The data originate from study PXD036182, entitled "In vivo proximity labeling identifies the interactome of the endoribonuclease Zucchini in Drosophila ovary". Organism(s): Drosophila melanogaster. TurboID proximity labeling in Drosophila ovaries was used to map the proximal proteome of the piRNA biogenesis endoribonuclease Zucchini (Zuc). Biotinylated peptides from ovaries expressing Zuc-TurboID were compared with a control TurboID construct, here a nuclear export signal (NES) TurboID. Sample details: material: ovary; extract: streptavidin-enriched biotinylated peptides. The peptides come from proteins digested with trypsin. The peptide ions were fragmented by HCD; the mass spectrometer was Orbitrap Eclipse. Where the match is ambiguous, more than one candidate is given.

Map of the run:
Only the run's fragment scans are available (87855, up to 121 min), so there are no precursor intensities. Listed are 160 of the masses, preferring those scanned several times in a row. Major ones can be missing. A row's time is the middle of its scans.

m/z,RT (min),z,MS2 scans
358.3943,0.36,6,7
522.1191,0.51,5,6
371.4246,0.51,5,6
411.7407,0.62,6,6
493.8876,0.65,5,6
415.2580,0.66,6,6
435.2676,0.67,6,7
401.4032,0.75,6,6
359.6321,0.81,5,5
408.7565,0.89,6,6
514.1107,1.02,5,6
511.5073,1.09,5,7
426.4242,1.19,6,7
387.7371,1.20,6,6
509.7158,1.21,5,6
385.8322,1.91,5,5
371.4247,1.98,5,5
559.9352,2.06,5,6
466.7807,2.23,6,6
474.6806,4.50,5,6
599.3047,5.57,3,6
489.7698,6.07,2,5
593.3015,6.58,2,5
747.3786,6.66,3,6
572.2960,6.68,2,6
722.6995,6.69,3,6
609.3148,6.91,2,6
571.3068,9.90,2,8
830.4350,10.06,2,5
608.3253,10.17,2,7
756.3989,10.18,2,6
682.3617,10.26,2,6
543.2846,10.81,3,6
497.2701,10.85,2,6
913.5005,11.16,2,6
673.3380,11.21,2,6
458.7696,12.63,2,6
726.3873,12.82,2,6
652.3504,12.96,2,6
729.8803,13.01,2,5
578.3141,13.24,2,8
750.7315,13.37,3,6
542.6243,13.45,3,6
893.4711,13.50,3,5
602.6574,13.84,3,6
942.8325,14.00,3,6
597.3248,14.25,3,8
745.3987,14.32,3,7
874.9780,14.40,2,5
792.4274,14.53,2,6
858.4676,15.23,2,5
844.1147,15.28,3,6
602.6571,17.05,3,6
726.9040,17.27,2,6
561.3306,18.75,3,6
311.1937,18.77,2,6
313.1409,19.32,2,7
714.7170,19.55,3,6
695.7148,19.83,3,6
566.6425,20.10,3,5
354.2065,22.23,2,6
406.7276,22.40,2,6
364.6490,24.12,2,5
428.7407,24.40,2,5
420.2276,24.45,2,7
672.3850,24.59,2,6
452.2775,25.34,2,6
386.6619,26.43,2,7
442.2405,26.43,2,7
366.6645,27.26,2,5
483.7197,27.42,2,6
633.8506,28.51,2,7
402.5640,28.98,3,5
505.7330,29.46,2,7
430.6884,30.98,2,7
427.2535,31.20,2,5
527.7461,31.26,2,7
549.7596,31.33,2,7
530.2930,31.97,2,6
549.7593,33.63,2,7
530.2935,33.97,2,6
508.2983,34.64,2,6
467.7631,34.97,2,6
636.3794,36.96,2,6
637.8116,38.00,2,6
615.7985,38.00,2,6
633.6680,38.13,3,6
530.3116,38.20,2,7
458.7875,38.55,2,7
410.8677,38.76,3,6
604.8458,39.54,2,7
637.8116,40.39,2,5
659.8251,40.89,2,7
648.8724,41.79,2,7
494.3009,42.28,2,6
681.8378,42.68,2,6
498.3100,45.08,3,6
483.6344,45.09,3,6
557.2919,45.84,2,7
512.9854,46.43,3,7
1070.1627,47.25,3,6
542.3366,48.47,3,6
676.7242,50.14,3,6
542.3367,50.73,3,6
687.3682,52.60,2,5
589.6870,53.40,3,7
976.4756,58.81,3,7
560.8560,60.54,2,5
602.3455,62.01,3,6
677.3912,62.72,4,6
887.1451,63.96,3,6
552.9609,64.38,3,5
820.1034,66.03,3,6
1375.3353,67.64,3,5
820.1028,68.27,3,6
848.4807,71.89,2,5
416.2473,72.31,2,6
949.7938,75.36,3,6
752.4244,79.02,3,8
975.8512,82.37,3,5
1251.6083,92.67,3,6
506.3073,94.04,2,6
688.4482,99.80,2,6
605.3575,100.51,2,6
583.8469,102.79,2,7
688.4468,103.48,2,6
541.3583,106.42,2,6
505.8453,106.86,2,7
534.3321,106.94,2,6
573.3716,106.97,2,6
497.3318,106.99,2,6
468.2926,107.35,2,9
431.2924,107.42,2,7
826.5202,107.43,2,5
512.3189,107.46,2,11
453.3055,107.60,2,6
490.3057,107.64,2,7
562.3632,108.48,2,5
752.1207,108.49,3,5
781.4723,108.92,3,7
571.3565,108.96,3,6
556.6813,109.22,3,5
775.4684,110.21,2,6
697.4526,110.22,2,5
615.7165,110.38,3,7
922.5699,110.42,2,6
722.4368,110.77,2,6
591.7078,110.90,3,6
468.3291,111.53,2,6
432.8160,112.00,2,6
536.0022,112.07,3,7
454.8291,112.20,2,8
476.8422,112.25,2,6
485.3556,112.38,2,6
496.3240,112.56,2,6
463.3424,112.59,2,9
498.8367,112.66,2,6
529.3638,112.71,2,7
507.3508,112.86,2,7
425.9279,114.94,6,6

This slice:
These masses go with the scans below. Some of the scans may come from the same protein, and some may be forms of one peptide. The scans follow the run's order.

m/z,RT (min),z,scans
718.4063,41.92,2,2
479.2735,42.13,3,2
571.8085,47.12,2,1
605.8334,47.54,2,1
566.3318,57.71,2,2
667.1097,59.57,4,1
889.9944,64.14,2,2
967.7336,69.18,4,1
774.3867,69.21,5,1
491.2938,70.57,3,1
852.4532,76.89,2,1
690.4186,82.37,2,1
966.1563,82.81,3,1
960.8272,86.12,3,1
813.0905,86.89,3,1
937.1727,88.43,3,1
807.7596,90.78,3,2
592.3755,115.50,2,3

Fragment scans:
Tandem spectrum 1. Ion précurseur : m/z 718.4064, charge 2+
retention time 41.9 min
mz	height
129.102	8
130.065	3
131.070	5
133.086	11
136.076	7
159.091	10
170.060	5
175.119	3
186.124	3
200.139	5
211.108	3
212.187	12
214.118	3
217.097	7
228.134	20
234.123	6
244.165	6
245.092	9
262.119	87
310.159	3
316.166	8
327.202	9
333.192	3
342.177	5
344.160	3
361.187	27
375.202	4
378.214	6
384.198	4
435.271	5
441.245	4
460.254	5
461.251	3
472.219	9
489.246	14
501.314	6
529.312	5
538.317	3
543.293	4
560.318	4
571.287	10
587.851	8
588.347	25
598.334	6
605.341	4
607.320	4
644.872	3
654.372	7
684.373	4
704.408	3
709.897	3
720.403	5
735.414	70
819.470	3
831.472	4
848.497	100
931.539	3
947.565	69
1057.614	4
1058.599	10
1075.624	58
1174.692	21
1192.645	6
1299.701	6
Peaks accounted for: 244.165 y2, 501.314 y4, 588.347 y5, 735.414 y6, 848.497 y7, 947.565 y8, 1075.624 y9, 538.317 y9++, 1174.692 y10, 587.851 y10++, 644.872 y11++, 262.119 b2, 361.187 b3, 489.246 b4, 1192.645 b10, 129.102 y1-H2O, 831.472 y7-NH3, 1057.614 y9-H2O, 1058.599 y9-NH3, 529.312 y9-H2O++, 245.092 b2-NH3, 344.160 b3-NH3, 472.219 b4-NH3, 571.287 b5-NH3, 684.373 b6-NH3, 234.123 a2, 333.192 a3, 461.251 a4, 709.897 parent-NH3++, 186.124 int NV-CO, 200.139 int VQ-CO, 214.118 int NV, 228.134 int VQ, 327.202 int VQV, 342.177 int NVQ, 441.245 int NVQV
Call: FNVQVIFSTRPK, secure

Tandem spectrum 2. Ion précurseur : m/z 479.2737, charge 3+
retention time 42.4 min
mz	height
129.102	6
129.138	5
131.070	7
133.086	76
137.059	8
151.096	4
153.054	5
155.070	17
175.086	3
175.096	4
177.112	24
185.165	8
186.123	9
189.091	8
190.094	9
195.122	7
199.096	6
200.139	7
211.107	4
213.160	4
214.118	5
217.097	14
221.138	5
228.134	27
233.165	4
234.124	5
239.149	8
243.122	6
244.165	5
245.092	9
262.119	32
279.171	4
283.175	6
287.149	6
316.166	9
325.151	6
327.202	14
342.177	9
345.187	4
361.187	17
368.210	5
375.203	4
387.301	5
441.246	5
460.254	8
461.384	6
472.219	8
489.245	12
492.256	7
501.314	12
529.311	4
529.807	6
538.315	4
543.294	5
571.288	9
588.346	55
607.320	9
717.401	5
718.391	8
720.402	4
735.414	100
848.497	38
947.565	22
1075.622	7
The same neutral mass as scan 1, at another charge and at about the same time. The peaks in common include scan 1's y2, y4, y5, y6, y7, y8, y9 and y9++.
Peaks accounted for: 244.165 y2, 501.314 y4, 588.346 y5, 735.414 y6, 368.210 y6++, 848.497 y7, 947.565 y8, 1075.622 y9, 538.315 y9++, 262.119 b2, 361.187 b3, 489.245 b4, 129.102 y1-H2O, 717.401 y6-H2O, 718.391 y6-NH3, 529.311 y9-H2O++, 529.807 y9-NH3++, 245.092 b2-NH3, 472.219 b4-NH3, 571.288 b5-NH3, 234.124 a2, 185.165 int VI-CO, 186.123 int NV-CO, 200.139 int VQ-CO, 213.160 int VI, 214.118 int NV, 228.134 int VQ, 327.202 int VQV, 342.177 int NVQ, 345.187 int STR, 441.246 int NVQV, 492.256 int FSTR
Call: FNVQVIFSTRPK, secure

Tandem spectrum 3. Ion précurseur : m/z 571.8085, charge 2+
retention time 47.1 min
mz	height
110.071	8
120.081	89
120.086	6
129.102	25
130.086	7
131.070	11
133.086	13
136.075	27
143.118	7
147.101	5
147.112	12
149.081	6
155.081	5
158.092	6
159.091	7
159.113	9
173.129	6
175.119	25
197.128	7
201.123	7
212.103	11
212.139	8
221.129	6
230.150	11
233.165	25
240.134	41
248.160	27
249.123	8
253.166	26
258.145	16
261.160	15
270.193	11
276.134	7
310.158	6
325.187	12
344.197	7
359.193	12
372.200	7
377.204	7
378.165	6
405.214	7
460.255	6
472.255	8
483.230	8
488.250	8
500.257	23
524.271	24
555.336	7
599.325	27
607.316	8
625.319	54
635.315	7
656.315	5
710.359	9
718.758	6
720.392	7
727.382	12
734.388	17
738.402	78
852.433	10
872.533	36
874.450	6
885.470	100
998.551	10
Peaks accounted for: 147.112 y1, 248.160 y2, 377.204 y3, 524.271 y4, 625.319 y5, 738.402 y6, 885.470 y7, 998.551 y8, 258.145 b3, 405.214 b4, 129.102 y1-H2O, 130.086 y1-NH3, 359.193 y3-H2O, 720.392 y6-H2O, 240.134 b3-H2O, 230.150 a3, 173.129 int SI-CO, 201.123 int SI, 221.129 int TF-CO, 233.165 int IF-CO, 249.123 int TF, 261.160 int IF, 378.165 int TFE, 120.081 imm. F
Call: GSIFLTFETK, secure

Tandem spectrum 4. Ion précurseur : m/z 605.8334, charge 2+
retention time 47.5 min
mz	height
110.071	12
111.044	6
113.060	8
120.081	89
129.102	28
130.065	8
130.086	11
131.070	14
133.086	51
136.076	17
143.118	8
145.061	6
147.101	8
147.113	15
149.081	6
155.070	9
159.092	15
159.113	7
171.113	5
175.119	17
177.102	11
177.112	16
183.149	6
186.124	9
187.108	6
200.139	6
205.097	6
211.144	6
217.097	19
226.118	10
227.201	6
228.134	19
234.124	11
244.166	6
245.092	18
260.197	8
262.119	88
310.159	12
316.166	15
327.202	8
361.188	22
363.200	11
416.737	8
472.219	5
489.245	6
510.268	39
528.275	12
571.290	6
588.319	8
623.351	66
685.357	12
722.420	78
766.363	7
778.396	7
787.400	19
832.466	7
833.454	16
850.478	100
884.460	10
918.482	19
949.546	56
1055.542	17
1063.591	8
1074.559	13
Relative to scan 1, this peptide measures about 225.15 Da lighter. Shared peaks include scan 1's b2, b3 and b4. Moved by the same mass: scan 1's y5 to 363.200 (y3 here), y6 to 510.268 (y4 here), y7 to 623.351 (y5 here), y8 to 722.420 (y6 here), y9 to 850.478 (y7 here).
Peaks accounted for: 175.119 y1, 363.200 y3, 510.268 y4, 623.351 y5, 722.420 y6, 850.478 y7, 949.546 y8, 1063.591 y9, 262.119 b2, 361.188 b3, 489.245 b4, 588.319 b5, 832.466 y7-H2O, 833.454 y7-NH3, 416.737 y7-H2O++, 245.092 b2-NH3, 472.219 b4-NH3, 571.290 b5-NH3, 234.124 a2, 200.139 int VQ-CO, 228.134 int VQ, 327.202 int VQV, 120.081 imm. F
Call: FNVQVIFSTR, secure

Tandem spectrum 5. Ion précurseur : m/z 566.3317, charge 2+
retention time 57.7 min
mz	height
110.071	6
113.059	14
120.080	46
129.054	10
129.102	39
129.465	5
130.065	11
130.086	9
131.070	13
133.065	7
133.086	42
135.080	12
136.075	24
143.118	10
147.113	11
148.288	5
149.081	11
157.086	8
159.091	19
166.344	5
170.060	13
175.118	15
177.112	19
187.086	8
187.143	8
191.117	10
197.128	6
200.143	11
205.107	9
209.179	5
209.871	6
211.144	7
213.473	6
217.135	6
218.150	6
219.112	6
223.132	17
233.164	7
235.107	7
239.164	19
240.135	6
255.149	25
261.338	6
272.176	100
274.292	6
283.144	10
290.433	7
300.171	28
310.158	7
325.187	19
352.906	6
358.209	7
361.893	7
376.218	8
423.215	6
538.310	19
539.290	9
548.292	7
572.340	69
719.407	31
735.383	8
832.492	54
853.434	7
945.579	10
Peaks accounted for: 147.113 y1, 376.218 y3, 572.340 y5, 719.407 y6, 832.492 y7, 945.579 y8, 300.171 b2, 129.102 y1-H2O, 130.086 y1-NH3, 358.209 y3-H2O, 272.176 a2, 197.128 int PV, 325.187 int PVQ, 120.080 imm. F, 159.091 imm. W
Call: WILFPVQTK, secure

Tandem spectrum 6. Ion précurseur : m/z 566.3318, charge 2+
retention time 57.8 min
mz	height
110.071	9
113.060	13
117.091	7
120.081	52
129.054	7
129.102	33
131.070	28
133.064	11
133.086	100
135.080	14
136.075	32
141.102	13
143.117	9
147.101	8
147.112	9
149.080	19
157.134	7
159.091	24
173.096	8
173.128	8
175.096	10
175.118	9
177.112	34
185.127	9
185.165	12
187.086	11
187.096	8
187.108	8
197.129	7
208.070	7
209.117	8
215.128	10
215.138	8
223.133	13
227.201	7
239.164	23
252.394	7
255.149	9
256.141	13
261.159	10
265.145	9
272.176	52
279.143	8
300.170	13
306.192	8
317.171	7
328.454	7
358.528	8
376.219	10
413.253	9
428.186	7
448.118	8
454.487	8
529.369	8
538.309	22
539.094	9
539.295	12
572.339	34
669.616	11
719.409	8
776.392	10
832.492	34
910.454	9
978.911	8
Same precursor as scan 5 and at about the same time. Shared peaks include scan 5's b2, y1, y3, y5, y6 and y7.
Peaks accounted for: 147.112 y1, 376.219 y3, 572.339 y5, 719.409 y6, 832.492 y7, 300.170 b2, 413.253 b3, 129.102 y1-H2O, 272.176 a2, 120.081 imm. F, 159.091 imm. W
Call: WILFPVQTK, secure

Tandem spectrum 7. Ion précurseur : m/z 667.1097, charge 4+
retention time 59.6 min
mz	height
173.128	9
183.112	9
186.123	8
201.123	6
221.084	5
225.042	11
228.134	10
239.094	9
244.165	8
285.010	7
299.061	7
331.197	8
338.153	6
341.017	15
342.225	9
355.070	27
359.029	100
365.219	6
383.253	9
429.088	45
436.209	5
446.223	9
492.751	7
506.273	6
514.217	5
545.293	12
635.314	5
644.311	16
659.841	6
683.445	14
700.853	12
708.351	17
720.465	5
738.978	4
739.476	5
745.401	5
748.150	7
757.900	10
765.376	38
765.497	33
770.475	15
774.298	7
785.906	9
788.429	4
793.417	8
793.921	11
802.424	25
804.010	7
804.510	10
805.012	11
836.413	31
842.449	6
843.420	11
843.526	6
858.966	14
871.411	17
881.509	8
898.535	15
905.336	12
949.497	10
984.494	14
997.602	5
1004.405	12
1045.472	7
Peaks accounted for: 244.165 y2, 331.197 y3, 446.223 y4, 545.293 y5, 708.351 y6, 765.376 y7, 836.413 y8, 949.497 y9, 659.841 b11++, 802.424 b14++, 858.966 b15++, 757.900 b13-H2O++, 793.417 b14-H2O++, 793.921 b14-H2O++ iso1
Call: DKDLNLAYRTQLTALLAGYVDSPK, probable

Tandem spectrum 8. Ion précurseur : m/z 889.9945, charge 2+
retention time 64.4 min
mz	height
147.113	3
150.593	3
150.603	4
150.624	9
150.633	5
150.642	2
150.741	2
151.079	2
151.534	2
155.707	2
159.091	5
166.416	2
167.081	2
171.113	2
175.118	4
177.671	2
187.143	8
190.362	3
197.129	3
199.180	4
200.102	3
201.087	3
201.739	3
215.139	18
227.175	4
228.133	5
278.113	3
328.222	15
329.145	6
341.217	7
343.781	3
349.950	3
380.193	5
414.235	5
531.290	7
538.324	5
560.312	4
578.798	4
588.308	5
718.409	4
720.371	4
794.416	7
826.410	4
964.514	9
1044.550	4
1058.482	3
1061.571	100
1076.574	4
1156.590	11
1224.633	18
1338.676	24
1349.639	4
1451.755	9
Peaks accounted for: 175.118 y1, 560.312 y6, 794.416 y8, 964.514 y10, 1061.571 y11, 531.290 y11++, 1224.633 y12, 1338.676 y13, 1451.755 y14, 215.139 b2, 328.222 b3, 718.409 b6, 1044.550 y11-NH3, 197.129 b2-H2O, 538.324 b5-NH3, 187.143 a2, 171.113 int GL, 199.180 int LL-CO, 227.175 int LL, 228.133 int LN, 278.113 int NY, 341.217 int LLN
Call: TLLLNYPGLFSGGLASR, secure

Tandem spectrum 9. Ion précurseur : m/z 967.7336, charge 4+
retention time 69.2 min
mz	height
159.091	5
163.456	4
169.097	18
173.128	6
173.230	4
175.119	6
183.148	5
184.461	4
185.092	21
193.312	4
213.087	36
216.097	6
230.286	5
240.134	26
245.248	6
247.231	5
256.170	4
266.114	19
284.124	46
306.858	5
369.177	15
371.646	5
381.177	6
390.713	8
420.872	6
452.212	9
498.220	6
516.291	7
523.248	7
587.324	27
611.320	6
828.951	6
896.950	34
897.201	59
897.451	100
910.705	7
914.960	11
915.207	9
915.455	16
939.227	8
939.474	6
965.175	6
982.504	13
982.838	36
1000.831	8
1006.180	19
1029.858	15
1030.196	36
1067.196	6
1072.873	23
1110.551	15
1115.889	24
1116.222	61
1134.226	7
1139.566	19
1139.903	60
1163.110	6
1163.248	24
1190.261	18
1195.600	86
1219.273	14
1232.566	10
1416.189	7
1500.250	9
Peaks accounted for: 175.119 y1, 516.291 y4, 587.324 y5, 1232.566 y10, 982.504 y25+++, 1006.180 y26+++, 1029.858 y27+++, 1072.873 y28+++, 1115.889 y29+++, 1139.566 y30+++, 1163.248 y31+++, 1195.600 y32+++, 896.950 y32++++, 1219.273 y33+++, 213.087 b2, 284.124 b3, 381.177 b4, 452.212 b5, 523.248 b6, 1500.250 y26-NH3++, 266.114 b3-H2O, 185.092 a2, 240.134 int APA, 369.177 int PAAE, 498.220 int PAAEE, 897.201 y32++++ iso1, 897.451 y32++++ iso2, 982.838 y25+++ iso1, 1030.196 y27+++ iso1, 1116.222 y29+++ iso1, 1139.903 y30+++ iso1
Call: DPAPAAEEAAGGFTKQERAIIRQVEYYFGDANLNR, probable

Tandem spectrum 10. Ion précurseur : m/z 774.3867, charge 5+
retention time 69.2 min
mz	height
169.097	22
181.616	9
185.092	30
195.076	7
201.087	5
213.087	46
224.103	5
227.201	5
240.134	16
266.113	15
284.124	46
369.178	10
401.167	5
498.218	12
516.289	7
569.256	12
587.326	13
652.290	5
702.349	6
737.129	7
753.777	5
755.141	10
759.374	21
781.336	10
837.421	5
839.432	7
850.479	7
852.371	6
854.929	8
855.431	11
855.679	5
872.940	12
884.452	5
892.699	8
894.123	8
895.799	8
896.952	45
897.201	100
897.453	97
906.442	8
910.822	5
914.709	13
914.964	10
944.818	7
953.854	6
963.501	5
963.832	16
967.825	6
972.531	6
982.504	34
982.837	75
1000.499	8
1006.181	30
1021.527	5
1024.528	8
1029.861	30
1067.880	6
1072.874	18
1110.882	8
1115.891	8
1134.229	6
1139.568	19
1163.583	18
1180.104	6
Same neutral mass as scan 9, in a different charge state and at about the same time. The peaks in common include that scan's y4, y5, y25+++, y26+++, y27+++, y28+++, y29+++ and y30+++.
Peaks accounted for: 516.289 y4, 587.326 y5, 702.349 y6, 759.374 y7, 906.442 y8, 1021.527 y17++, 963.501 y24+++, 982.504 y25+++, 1006.181 y26+++, 1029.861 y27+++, 1072.874 y28+++, 1115.891 y29+++, 1139.568 y30+++, 213.087 b2, 284.124 b3, 652.290 b7, 781.336 b8, 852.371 b9, 195.076 b2-H2O, 266.113 b3-H2O, 185.092 a2, 240.134 int APA, 369.178 int PAAE, 401.167 int AAEE, 498.218 int PAAEE, 569.256 int PAAEEA, 963.832 y24+++ iso1, 982.837 y25+++ iso1
Call: DPAPAAEEAAGGFTKQERAIIRQVEYYFGDANLNR, probable

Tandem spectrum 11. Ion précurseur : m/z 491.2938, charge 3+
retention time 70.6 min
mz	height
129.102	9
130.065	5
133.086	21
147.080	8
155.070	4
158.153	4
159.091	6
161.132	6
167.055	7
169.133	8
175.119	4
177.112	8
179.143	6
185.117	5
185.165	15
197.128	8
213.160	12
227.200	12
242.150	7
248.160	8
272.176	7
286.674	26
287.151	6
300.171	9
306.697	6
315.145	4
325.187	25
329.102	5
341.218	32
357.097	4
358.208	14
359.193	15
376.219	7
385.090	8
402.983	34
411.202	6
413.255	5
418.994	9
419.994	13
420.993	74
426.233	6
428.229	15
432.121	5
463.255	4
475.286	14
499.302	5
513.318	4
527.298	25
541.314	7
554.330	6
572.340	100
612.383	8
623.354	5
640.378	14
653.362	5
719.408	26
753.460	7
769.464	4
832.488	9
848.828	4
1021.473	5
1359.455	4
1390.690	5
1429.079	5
Compared with scan 6, the neutral mass is about 340.21 Da heavier. Recurring here: scan 6's y3, y5, y6 and y7. Moved by the same mass: scan 6's b2 to 640.378 (b5 here), b3 to 753.460 (b6 here).
Peaks accounted for: 248.160 y2, 376.219 y3, 475.286 y4, 572.340 y5, 286.674 y5++, 719.408 y6, 832.488 y7, 213.160 b2, 341.218 b3, 527.298 b4, 640.378 b5, 753.460 b6, 129.102 y1-H2O, 358.208 y3-H2O, 359.193 y3-NH3, 554.330 y5-H2O, 623.354 b5-NH3, 185.165 a2, 499.302 a4, 612.383 a5, 169.133 int PV-CO, 197.128 int PV, 242.150 int LQ, 272.176 int WI-CO, 287.151 int QW-CO, 300.171 int WI, 315.145 int QW, 325.187 int PVQ, 413.255 int WIL, 426.233 int PVQT, 428.229 int LQW, 541.314 int LQWI, 159.091 imm. W
Call: VLQWILFPVQTK, secure

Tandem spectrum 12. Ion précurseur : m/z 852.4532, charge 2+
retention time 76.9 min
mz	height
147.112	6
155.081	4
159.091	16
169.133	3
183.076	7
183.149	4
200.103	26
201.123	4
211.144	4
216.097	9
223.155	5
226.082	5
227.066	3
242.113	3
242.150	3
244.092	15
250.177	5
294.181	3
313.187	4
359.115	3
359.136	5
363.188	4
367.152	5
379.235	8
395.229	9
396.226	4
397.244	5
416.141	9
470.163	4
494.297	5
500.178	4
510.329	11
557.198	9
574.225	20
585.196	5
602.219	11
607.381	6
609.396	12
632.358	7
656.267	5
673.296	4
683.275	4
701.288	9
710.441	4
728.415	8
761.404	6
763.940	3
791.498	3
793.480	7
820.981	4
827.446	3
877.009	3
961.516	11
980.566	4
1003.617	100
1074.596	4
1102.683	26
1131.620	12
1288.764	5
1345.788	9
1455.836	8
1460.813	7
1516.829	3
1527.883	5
Peaks accounted for: 147.112 y1, 294.181 y2, 395.229 y3, 494.297 y4, 607.381 y5, 793.480 y7, 397.244 y7++, 1003.617 y9, 1102.683 y10, 1288.764 y11, 1345.788 y12, 1460.813 y13, 244.092 b2, 359.115 b3, 416.141 b4, 602.219 b5, 701.288 b6, 226.082 b2-H2O, 227.066 b2-NH3, 585.196 b5-NH3, 683.275 b6-H2O, 216.097 a2, 574.225 a5, 673.296 a6, 183.149 int PL-CO, 201.123 int LS, 211.144 int PL, 359.136 int DGW, 510.329 int PLSVL, 609.396 int PLSVLV, 159.091 imm. W
Call: NEDGWVPLSVLVTFK, secure
Further peaks fit a co-eluting peptide: AQLTGSITKFDGALIHLIAPVKGLSLEGVLSEK [z=4] - 200.103 b2, 313.187 b3, 363.188 y3, 632.358 y6, 761.404 y7, 961.516 y9, 1074.596 y10, 1131.620 y11, 1455.836 y14, 1516.829 b15

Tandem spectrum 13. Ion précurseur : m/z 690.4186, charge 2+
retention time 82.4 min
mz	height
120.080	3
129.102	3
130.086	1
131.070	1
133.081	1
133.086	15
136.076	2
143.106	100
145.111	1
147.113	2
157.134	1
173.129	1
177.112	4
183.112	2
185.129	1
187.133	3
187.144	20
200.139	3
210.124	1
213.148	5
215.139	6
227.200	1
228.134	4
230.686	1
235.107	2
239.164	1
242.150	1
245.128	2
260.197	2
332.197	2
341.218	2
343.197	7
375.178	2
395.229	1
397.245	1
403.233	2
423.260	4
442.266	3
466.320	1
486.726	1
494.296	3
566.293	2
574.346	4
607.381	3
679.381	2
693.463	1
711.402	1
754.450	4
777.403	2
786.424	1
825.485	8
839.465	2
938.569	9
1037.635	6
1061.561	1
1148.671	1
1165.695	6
Peaks accounted for: 147.113 y1, 260.197 y2, 423.260 y3, 494.296 y4, 607.381 y5, 754.450 y6, 825.485 y7, 938.569 y8, 1037.635 y9, 1165.695 y10, 215.139 b2, 343.197 b3, 442.266 b4, 129.102 y1-H2O, 130.086 y1-NH3, 1148.671 y10-NH3, 187.144 a2, 332.197 int IAF, 341.218 int IQV, 403.233 int AFLA, 120.080 imm. F, 136.076 imm. Y
Call: TIQVIAFLAYLK, secure

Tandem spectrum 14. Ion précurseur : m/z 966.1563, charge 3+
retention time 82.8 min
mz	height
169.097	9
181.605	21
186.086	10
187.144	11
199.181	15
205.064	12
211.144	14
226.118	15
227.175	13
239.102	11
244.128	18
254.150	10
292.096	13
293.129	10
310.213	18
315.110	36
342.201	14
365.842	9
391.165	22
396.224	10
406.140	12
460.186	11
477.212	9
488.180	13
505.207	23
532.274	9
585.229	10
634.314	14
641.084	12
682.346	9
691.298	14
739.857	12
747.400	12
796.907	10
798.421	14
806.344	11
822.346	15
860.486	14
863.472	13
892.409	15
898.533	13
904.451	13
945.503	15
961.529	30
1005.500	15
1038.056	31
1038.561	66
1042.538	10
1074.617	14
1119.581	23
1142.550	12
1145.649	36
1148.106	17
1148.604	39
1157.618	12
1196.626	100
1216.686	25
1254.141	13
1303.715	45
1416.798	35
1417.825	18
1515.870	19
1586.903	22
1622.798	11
Peaks accounted for: 634.314 y5, 747.400 y6, 860.486 y7, 961.529 y8, 1074.617 y9, 1145.649 y10, 1216.686 y11, 1303.715 y12, 1416.798 y13, 1515.870 y14, 1586.903 y15, 1038.056 y20++, 1119.581 y21++, 1148.106 y22++, 1196.626 y23++, 244.128 b3, 391.165 b4, 505.207 b5, 822.346 b8, 169.097 b2-H2O, 226.118 b3-H2O, 488.180 b5-NH3, 585.229 b6-NH3, 477.212 a5, 199.181 int IL-CO, 205.064 int GM(+15.99), 227.175 int IL, 292.096 int SGM(+15.99), 406.140 int SGM(+15.99)N, 1038.561 y20++ iso1, 1148.604 y22++ iso1
Call: VSGM(+15.99)NPGYGATC(+57.02)VAVLSAALTILRESDK, secure

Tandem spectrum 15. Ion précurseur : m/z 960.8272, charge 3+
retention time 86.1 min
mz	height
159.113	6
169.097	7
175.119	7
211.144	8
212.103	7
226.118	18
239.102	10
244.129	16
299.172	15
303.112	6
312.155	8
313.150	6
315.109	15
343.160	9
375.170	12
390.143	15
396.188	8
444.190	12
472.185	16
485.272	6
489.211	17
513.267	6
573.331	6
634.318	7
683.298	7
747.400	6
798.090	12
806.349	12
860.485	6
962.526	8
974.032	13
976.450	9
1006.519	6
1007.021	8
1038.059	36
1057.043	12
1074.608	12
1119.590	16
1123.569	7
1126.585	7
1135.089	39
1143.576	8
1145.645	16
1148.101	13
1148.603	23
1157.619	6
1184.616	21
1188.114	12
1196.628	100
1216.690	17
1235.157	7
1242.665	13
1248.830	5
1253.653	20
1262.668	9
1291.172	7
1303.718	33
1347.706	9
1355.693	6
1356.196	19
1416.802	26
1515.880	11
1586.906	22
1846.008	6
Compared with scan 14, the neutral mass is about 15.99 Da lighter. The peaks in common include that scan's y12, y13, y14, y15, y20++, y21++, y22++ and y23++. Shifted by that mass: scan 14's b4 to 375.170, b5 to 489.211, b8 to 806.349.
Peaks accounted for: 634.318 y5, 747.400 y6, 860.485 y7, 1074.608 y9, 1145.645 y10, 573.331 y10++, 1216.690 y11, 1303.718 y12, 1416.802 y13, 1515.880 y14, 1586.906 y15, 1846.008 y17, 974.032 y18++, 1038.059 y20++, 1119.590 y21++, 1148.101 y22++, 1196.628 y23++, 1253.653 y24++, 244.129 b3, 375.170 b4, 489.211 b5, 806.349 b8, 1188.114 y23-NH3++, 169.097 b2-H2O, 226.118 b3-H2O, 472.185 b5-NH3, 159.113 a2, 212.103 int NP, 303.112 int GMN, 390.143 int SGMN, 1148.603 y22++ iso1
Call: VSGMNPGYGATC(+57.02)VAVLSAALTILRESDK, secure

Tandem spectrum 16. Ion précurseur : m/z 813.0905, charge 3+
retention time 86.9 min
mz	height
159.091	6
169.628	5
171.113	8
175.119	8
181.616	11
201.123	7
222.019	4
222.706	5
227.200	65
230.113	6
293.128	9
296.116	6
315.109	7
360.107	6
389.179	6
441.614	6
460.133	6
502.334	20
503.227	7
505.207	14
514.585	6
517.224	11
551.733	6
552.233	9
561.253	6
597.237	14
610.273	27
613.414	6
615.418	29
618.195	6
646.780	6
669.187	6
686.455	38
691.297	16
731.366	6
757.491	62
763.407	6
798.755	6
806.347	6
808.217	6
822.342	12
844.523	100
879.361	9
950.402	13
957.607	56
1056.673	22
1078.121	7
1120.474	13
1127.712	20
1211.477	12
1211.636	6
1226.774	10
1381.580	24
Relative to scan 14, the neutral mass is about 459.20 Da lighter. Recurring here: that scan's b5 and b8. Moved by the same mass: scan 14's y5 to 175.119 (y1 here), y8 to 502.334 (y4 here), y9 to 615.418 (y5 here), y10 to 686.455 (y6 here), y11 to 757.491 (y7 here).
Peaks accounted for: 175.119 y1, 502.334 y4, 615.418 y5, 686.455 y6, 757.491 y7, 844.523 y8, 957.607 y9, 1056.673 y10, 1127.712 y11, 1226.774 y12, 505.207 b5, 822.342 b8, 879.361 b9, 950.402 b10, 1211.477 b12, 1381.580 b14, 171.113 int VA, 201.123 int LS, 230.113 int GAT
Call: VSGM(+15.99)NPGYGATC(+57.02)VAVLSAALTILR, secure

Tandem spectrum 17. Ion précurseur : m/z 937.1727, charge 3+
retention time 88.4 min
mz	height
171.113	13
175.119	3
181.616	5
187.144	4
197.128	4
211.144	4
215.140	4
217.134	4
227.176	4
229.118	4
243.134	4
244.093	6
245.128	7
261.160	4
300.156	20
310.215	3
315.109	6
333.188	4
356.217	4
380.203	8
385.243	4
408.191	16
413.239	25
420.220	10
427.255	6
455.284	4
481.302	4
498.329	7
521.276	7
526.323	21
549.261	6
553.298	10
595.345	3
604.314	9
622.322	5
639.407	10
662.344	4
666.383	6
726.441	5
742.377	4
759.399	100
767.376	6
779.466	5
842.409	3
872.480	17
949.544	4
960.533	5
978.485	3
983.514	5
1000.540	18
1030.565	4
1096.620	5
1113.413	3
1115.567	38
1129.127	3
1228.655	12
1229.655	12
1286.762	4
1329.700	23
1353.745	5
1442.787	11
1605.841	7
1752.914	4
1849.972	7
Peaks accounted for: 175.119 y1, 333.188 y3, 420.220 y4, 549.261 y5, 662.344 y6, 759.399 y7, 380.203 y7++, 872.480 y8, 1000.540 y9, 1115.567 y10, 1228.655 y11, 1329.700 y12, 1442.787 y13, 1605.841 y14, 1752.914 y15, 1849.972 y16, 171.113 b2, 300.156 b3, 413.239 b4, 526.323 b5, 639.407 b6, 726.441 b7, 960.533 b9, 742.377 y7-NH3, 983.514 y9-NH3, 779.466 b8-H2O, 385.243 a4, 498.329 a5, 187.144 int LT-CO, 197.128 int LT-H2O, 211.144 int LP, 215.140 int LT, 217.134 int PF-CO, 227.176 int LL, 229.118 int VE, 243.134 int EL, 244.093 int DQ, 245.128 int PF, 356.217 int ELL, 408.191 int YPF, 455.284 int VELL, 521.276 int PFYL, 622.322 int PFYLT, 1229.655 y11 iso1
Call: AVELLISAYPFYLTIDQLPLESSAR, secure

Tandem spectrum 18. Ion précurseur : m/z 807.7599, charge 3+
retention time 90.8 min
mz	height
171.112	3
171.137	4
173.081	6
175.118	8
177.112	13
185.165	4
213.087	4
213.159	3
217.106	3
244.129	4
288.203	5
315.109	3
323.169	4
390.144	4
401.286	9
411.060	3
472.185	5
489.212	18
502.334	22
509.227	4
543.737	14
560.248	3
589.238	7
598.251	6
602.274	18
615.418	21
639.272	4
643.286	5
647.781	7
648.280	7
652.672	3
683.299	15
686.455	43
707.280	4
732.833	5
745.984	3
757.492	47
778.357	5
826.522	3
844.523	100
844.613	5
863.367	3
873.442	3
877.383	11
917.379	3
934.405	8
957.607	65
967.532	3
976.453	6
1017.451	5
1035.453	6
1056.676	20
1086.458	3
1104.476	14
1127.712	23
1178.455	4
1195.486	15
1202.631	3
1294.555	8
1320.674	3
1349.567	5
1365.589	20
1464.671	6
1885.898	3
Relative to scan 16, this peptide measures about 15.99 Da lighter. Shared peaks include scan 16's y4, y5, y6, y7, y8, y9, y10 and y11. Shifted by that mass: that scan's b5 to 489.212, b9 to 863.367, b10 to 934.405, b12 to 1195.486, b14 to 1365.589.
Peaks accounted for: 175.118 y1, 288.203 y2, 401.286 y3, 502.334 y4, 615.418 y5, 686.455 y6, 757.492 y7, 844.523 y8, 957.607 y9, 1056.676 y10, 1127.712 y11, 244.129 b3, 489.212 b5, 643.286 b7, 863.367 b9, 934.405 b10, 1035.453 b11, 1195.486 b12, 1294.555 b13, 1365.589 b14, 1464.671 b15, 472.185 b5-NH3, 917.379 b10-NH3, 1017.451 b11-H2O, 1178.455 b12-NH3, 171.112 int VA, 185.165 int VL-CO, 213.159 int VL, 390.144 int SGMN
Call: VSGMNPGYGATC(+57.02)VAVLSAALTILR, secure

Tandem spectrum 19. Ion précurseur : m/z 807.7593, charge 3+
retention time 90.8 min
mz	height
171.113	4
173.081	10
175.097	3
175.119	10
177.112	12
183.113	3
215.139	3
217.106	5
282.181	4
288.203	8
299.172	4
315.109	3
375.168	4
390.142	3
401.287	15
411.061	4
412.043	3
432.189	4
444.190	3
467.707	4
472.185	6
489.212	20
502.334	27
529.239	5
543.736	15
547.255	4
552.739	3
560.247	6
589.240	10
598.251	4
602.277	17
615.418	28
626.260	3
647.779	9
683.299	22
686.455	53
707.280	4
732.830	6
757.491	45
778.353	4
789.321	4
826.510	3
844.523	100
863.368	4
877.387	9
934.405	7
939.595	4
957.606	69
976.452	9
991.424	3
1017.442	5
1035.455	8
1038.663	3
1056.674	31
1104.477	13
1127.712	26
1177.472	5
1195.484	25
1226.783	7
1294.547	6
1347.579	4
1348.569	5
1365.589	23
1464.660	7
The same precursor as scan 18 and at about the same time. Shared peaks include scan 18's y4, y5, y6, y7, y8, y9, y10 and y11.
Peaks accounted for: 175.119 y1, 288.203 y2, 401.287 y3, 502.334 y4, 615.418 y5, 686.455 y6, 757.491 y7, 844.523 y8, 957.606 y9, 1056.674 y10, 1127.712 y11, 1226.783 y12, 375.168 b4, 489.212 b5, 863.368 b9, 934.405 b10, 1035.455 b11, 1195.484 b12, 1294.547 b13, 1365.589 b14, 1464.660 b15, 826.510 y8-H2O, 939.595 y9-H2O, 1038.663 y10-H2O, 472.185 b5-NH3, 626.260 b7-NH3, 789.321 b8-NH3, 1017.442 b11-H2O, 1177.472 b12-H2O, 1347.579 b14-H2O, 1348.569 b14-NH3, 171.113 int VA, 215.139 int LT, 390.142 int SGMN, 432.189 int NPGY
Call: VSGMNPGYGATC(+57.02)VAVLSAALTILR, secure

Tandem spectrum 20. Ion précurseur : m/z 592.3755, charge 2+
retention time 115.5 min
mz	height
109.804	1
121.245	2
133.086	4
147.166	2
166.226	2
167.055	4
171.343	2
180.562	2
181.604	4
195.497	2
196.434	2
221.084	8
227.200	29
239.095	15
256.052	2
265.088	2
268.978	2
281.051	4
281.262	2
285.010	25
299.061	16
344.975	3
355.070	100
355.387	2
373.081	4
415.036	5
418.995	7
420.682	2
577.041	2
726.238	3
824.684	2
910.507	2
Peaks accounted for: no ion series assigned
Call: no confident match

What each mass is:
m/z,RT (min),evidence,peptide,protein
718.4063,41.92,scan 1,FNVQVIFSTRPK,BicC
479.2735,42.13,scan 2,FNVQVIFSTRPK,BicC
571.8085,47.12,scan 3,GSIFLTFETK,La
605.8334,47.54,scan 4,FNVQVIFSTR,BicC
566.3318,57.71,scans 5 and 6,WILFPVQTK,NO66
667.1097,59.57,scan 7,DKDLNLAYRTQLTALLAGYVDSPK,BicC
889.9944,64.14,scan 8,TLLLNYPGLFSGGLASR,Sccpdh1
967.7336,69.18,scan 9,DPAPAAEEAAGGFTKQERAIIRQVEYYFGDANLNR,La
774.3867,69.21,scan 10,DPAPAAEEAAGGFTKQERAIIRQVEYYFGDANLNR,La
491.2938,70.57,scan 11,VLQWILFPVQTK,NO66
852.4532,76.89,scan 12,NEDGWVPLSVLVTFK,La
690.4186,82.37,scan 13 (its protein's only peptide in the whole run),TIQVIAFLAYLK,Etl1 (rests on one peptide)
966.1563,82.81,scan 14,VSGM(+15.99)NPGYGATC(+57.02)VAVLSAALTILRESDK,Sccpdh1
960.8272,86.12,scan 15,VSGMNPGYGATC(+57.02)VAVLSAALTILRESDK,Sccpdh1
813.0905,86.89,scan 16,VSGM(+15.99)NPGYGATC(+57.02)VAVLSAALTILR,Sccpdh1
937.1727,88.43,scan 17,AVELLISAYPFYLTIDQLPLESSAR,NO66
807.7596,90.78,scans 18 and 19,VSGMNPGYGATC(+57.02)VAVLSAALTILR,Sccpdh1
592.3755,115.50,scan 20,not assigned,-

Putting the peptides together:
- Scans 1, 2, 4 and 7: 3 peptides of Protein bicaudal C (BicC, Q24009). These scans cover residues 275-286 and 478-501 of its 905 residues.
- Scans 3, 9, 10 and 12: 3 peptides of La protein homolog (La, P40796). These scans cover residues 35-69, 80-94 and 195-204 of its 390 residues.
- Scans 5, 6, 11 and 17: 3 peptides of Bifunctional lysine-specific demethylase and histidyl-hydroxylase NO66 (NO66, Q7K4H4). These scans cover residues 216-227 and 608-632 of its 653 residues.
- Scans 8, 14, 15, 16, 18 and 19: 3 peptides of AT14148p (Sccpdh1, Q9VN86). These scans cover residues 302-318 and 365-392 of its 430 residues.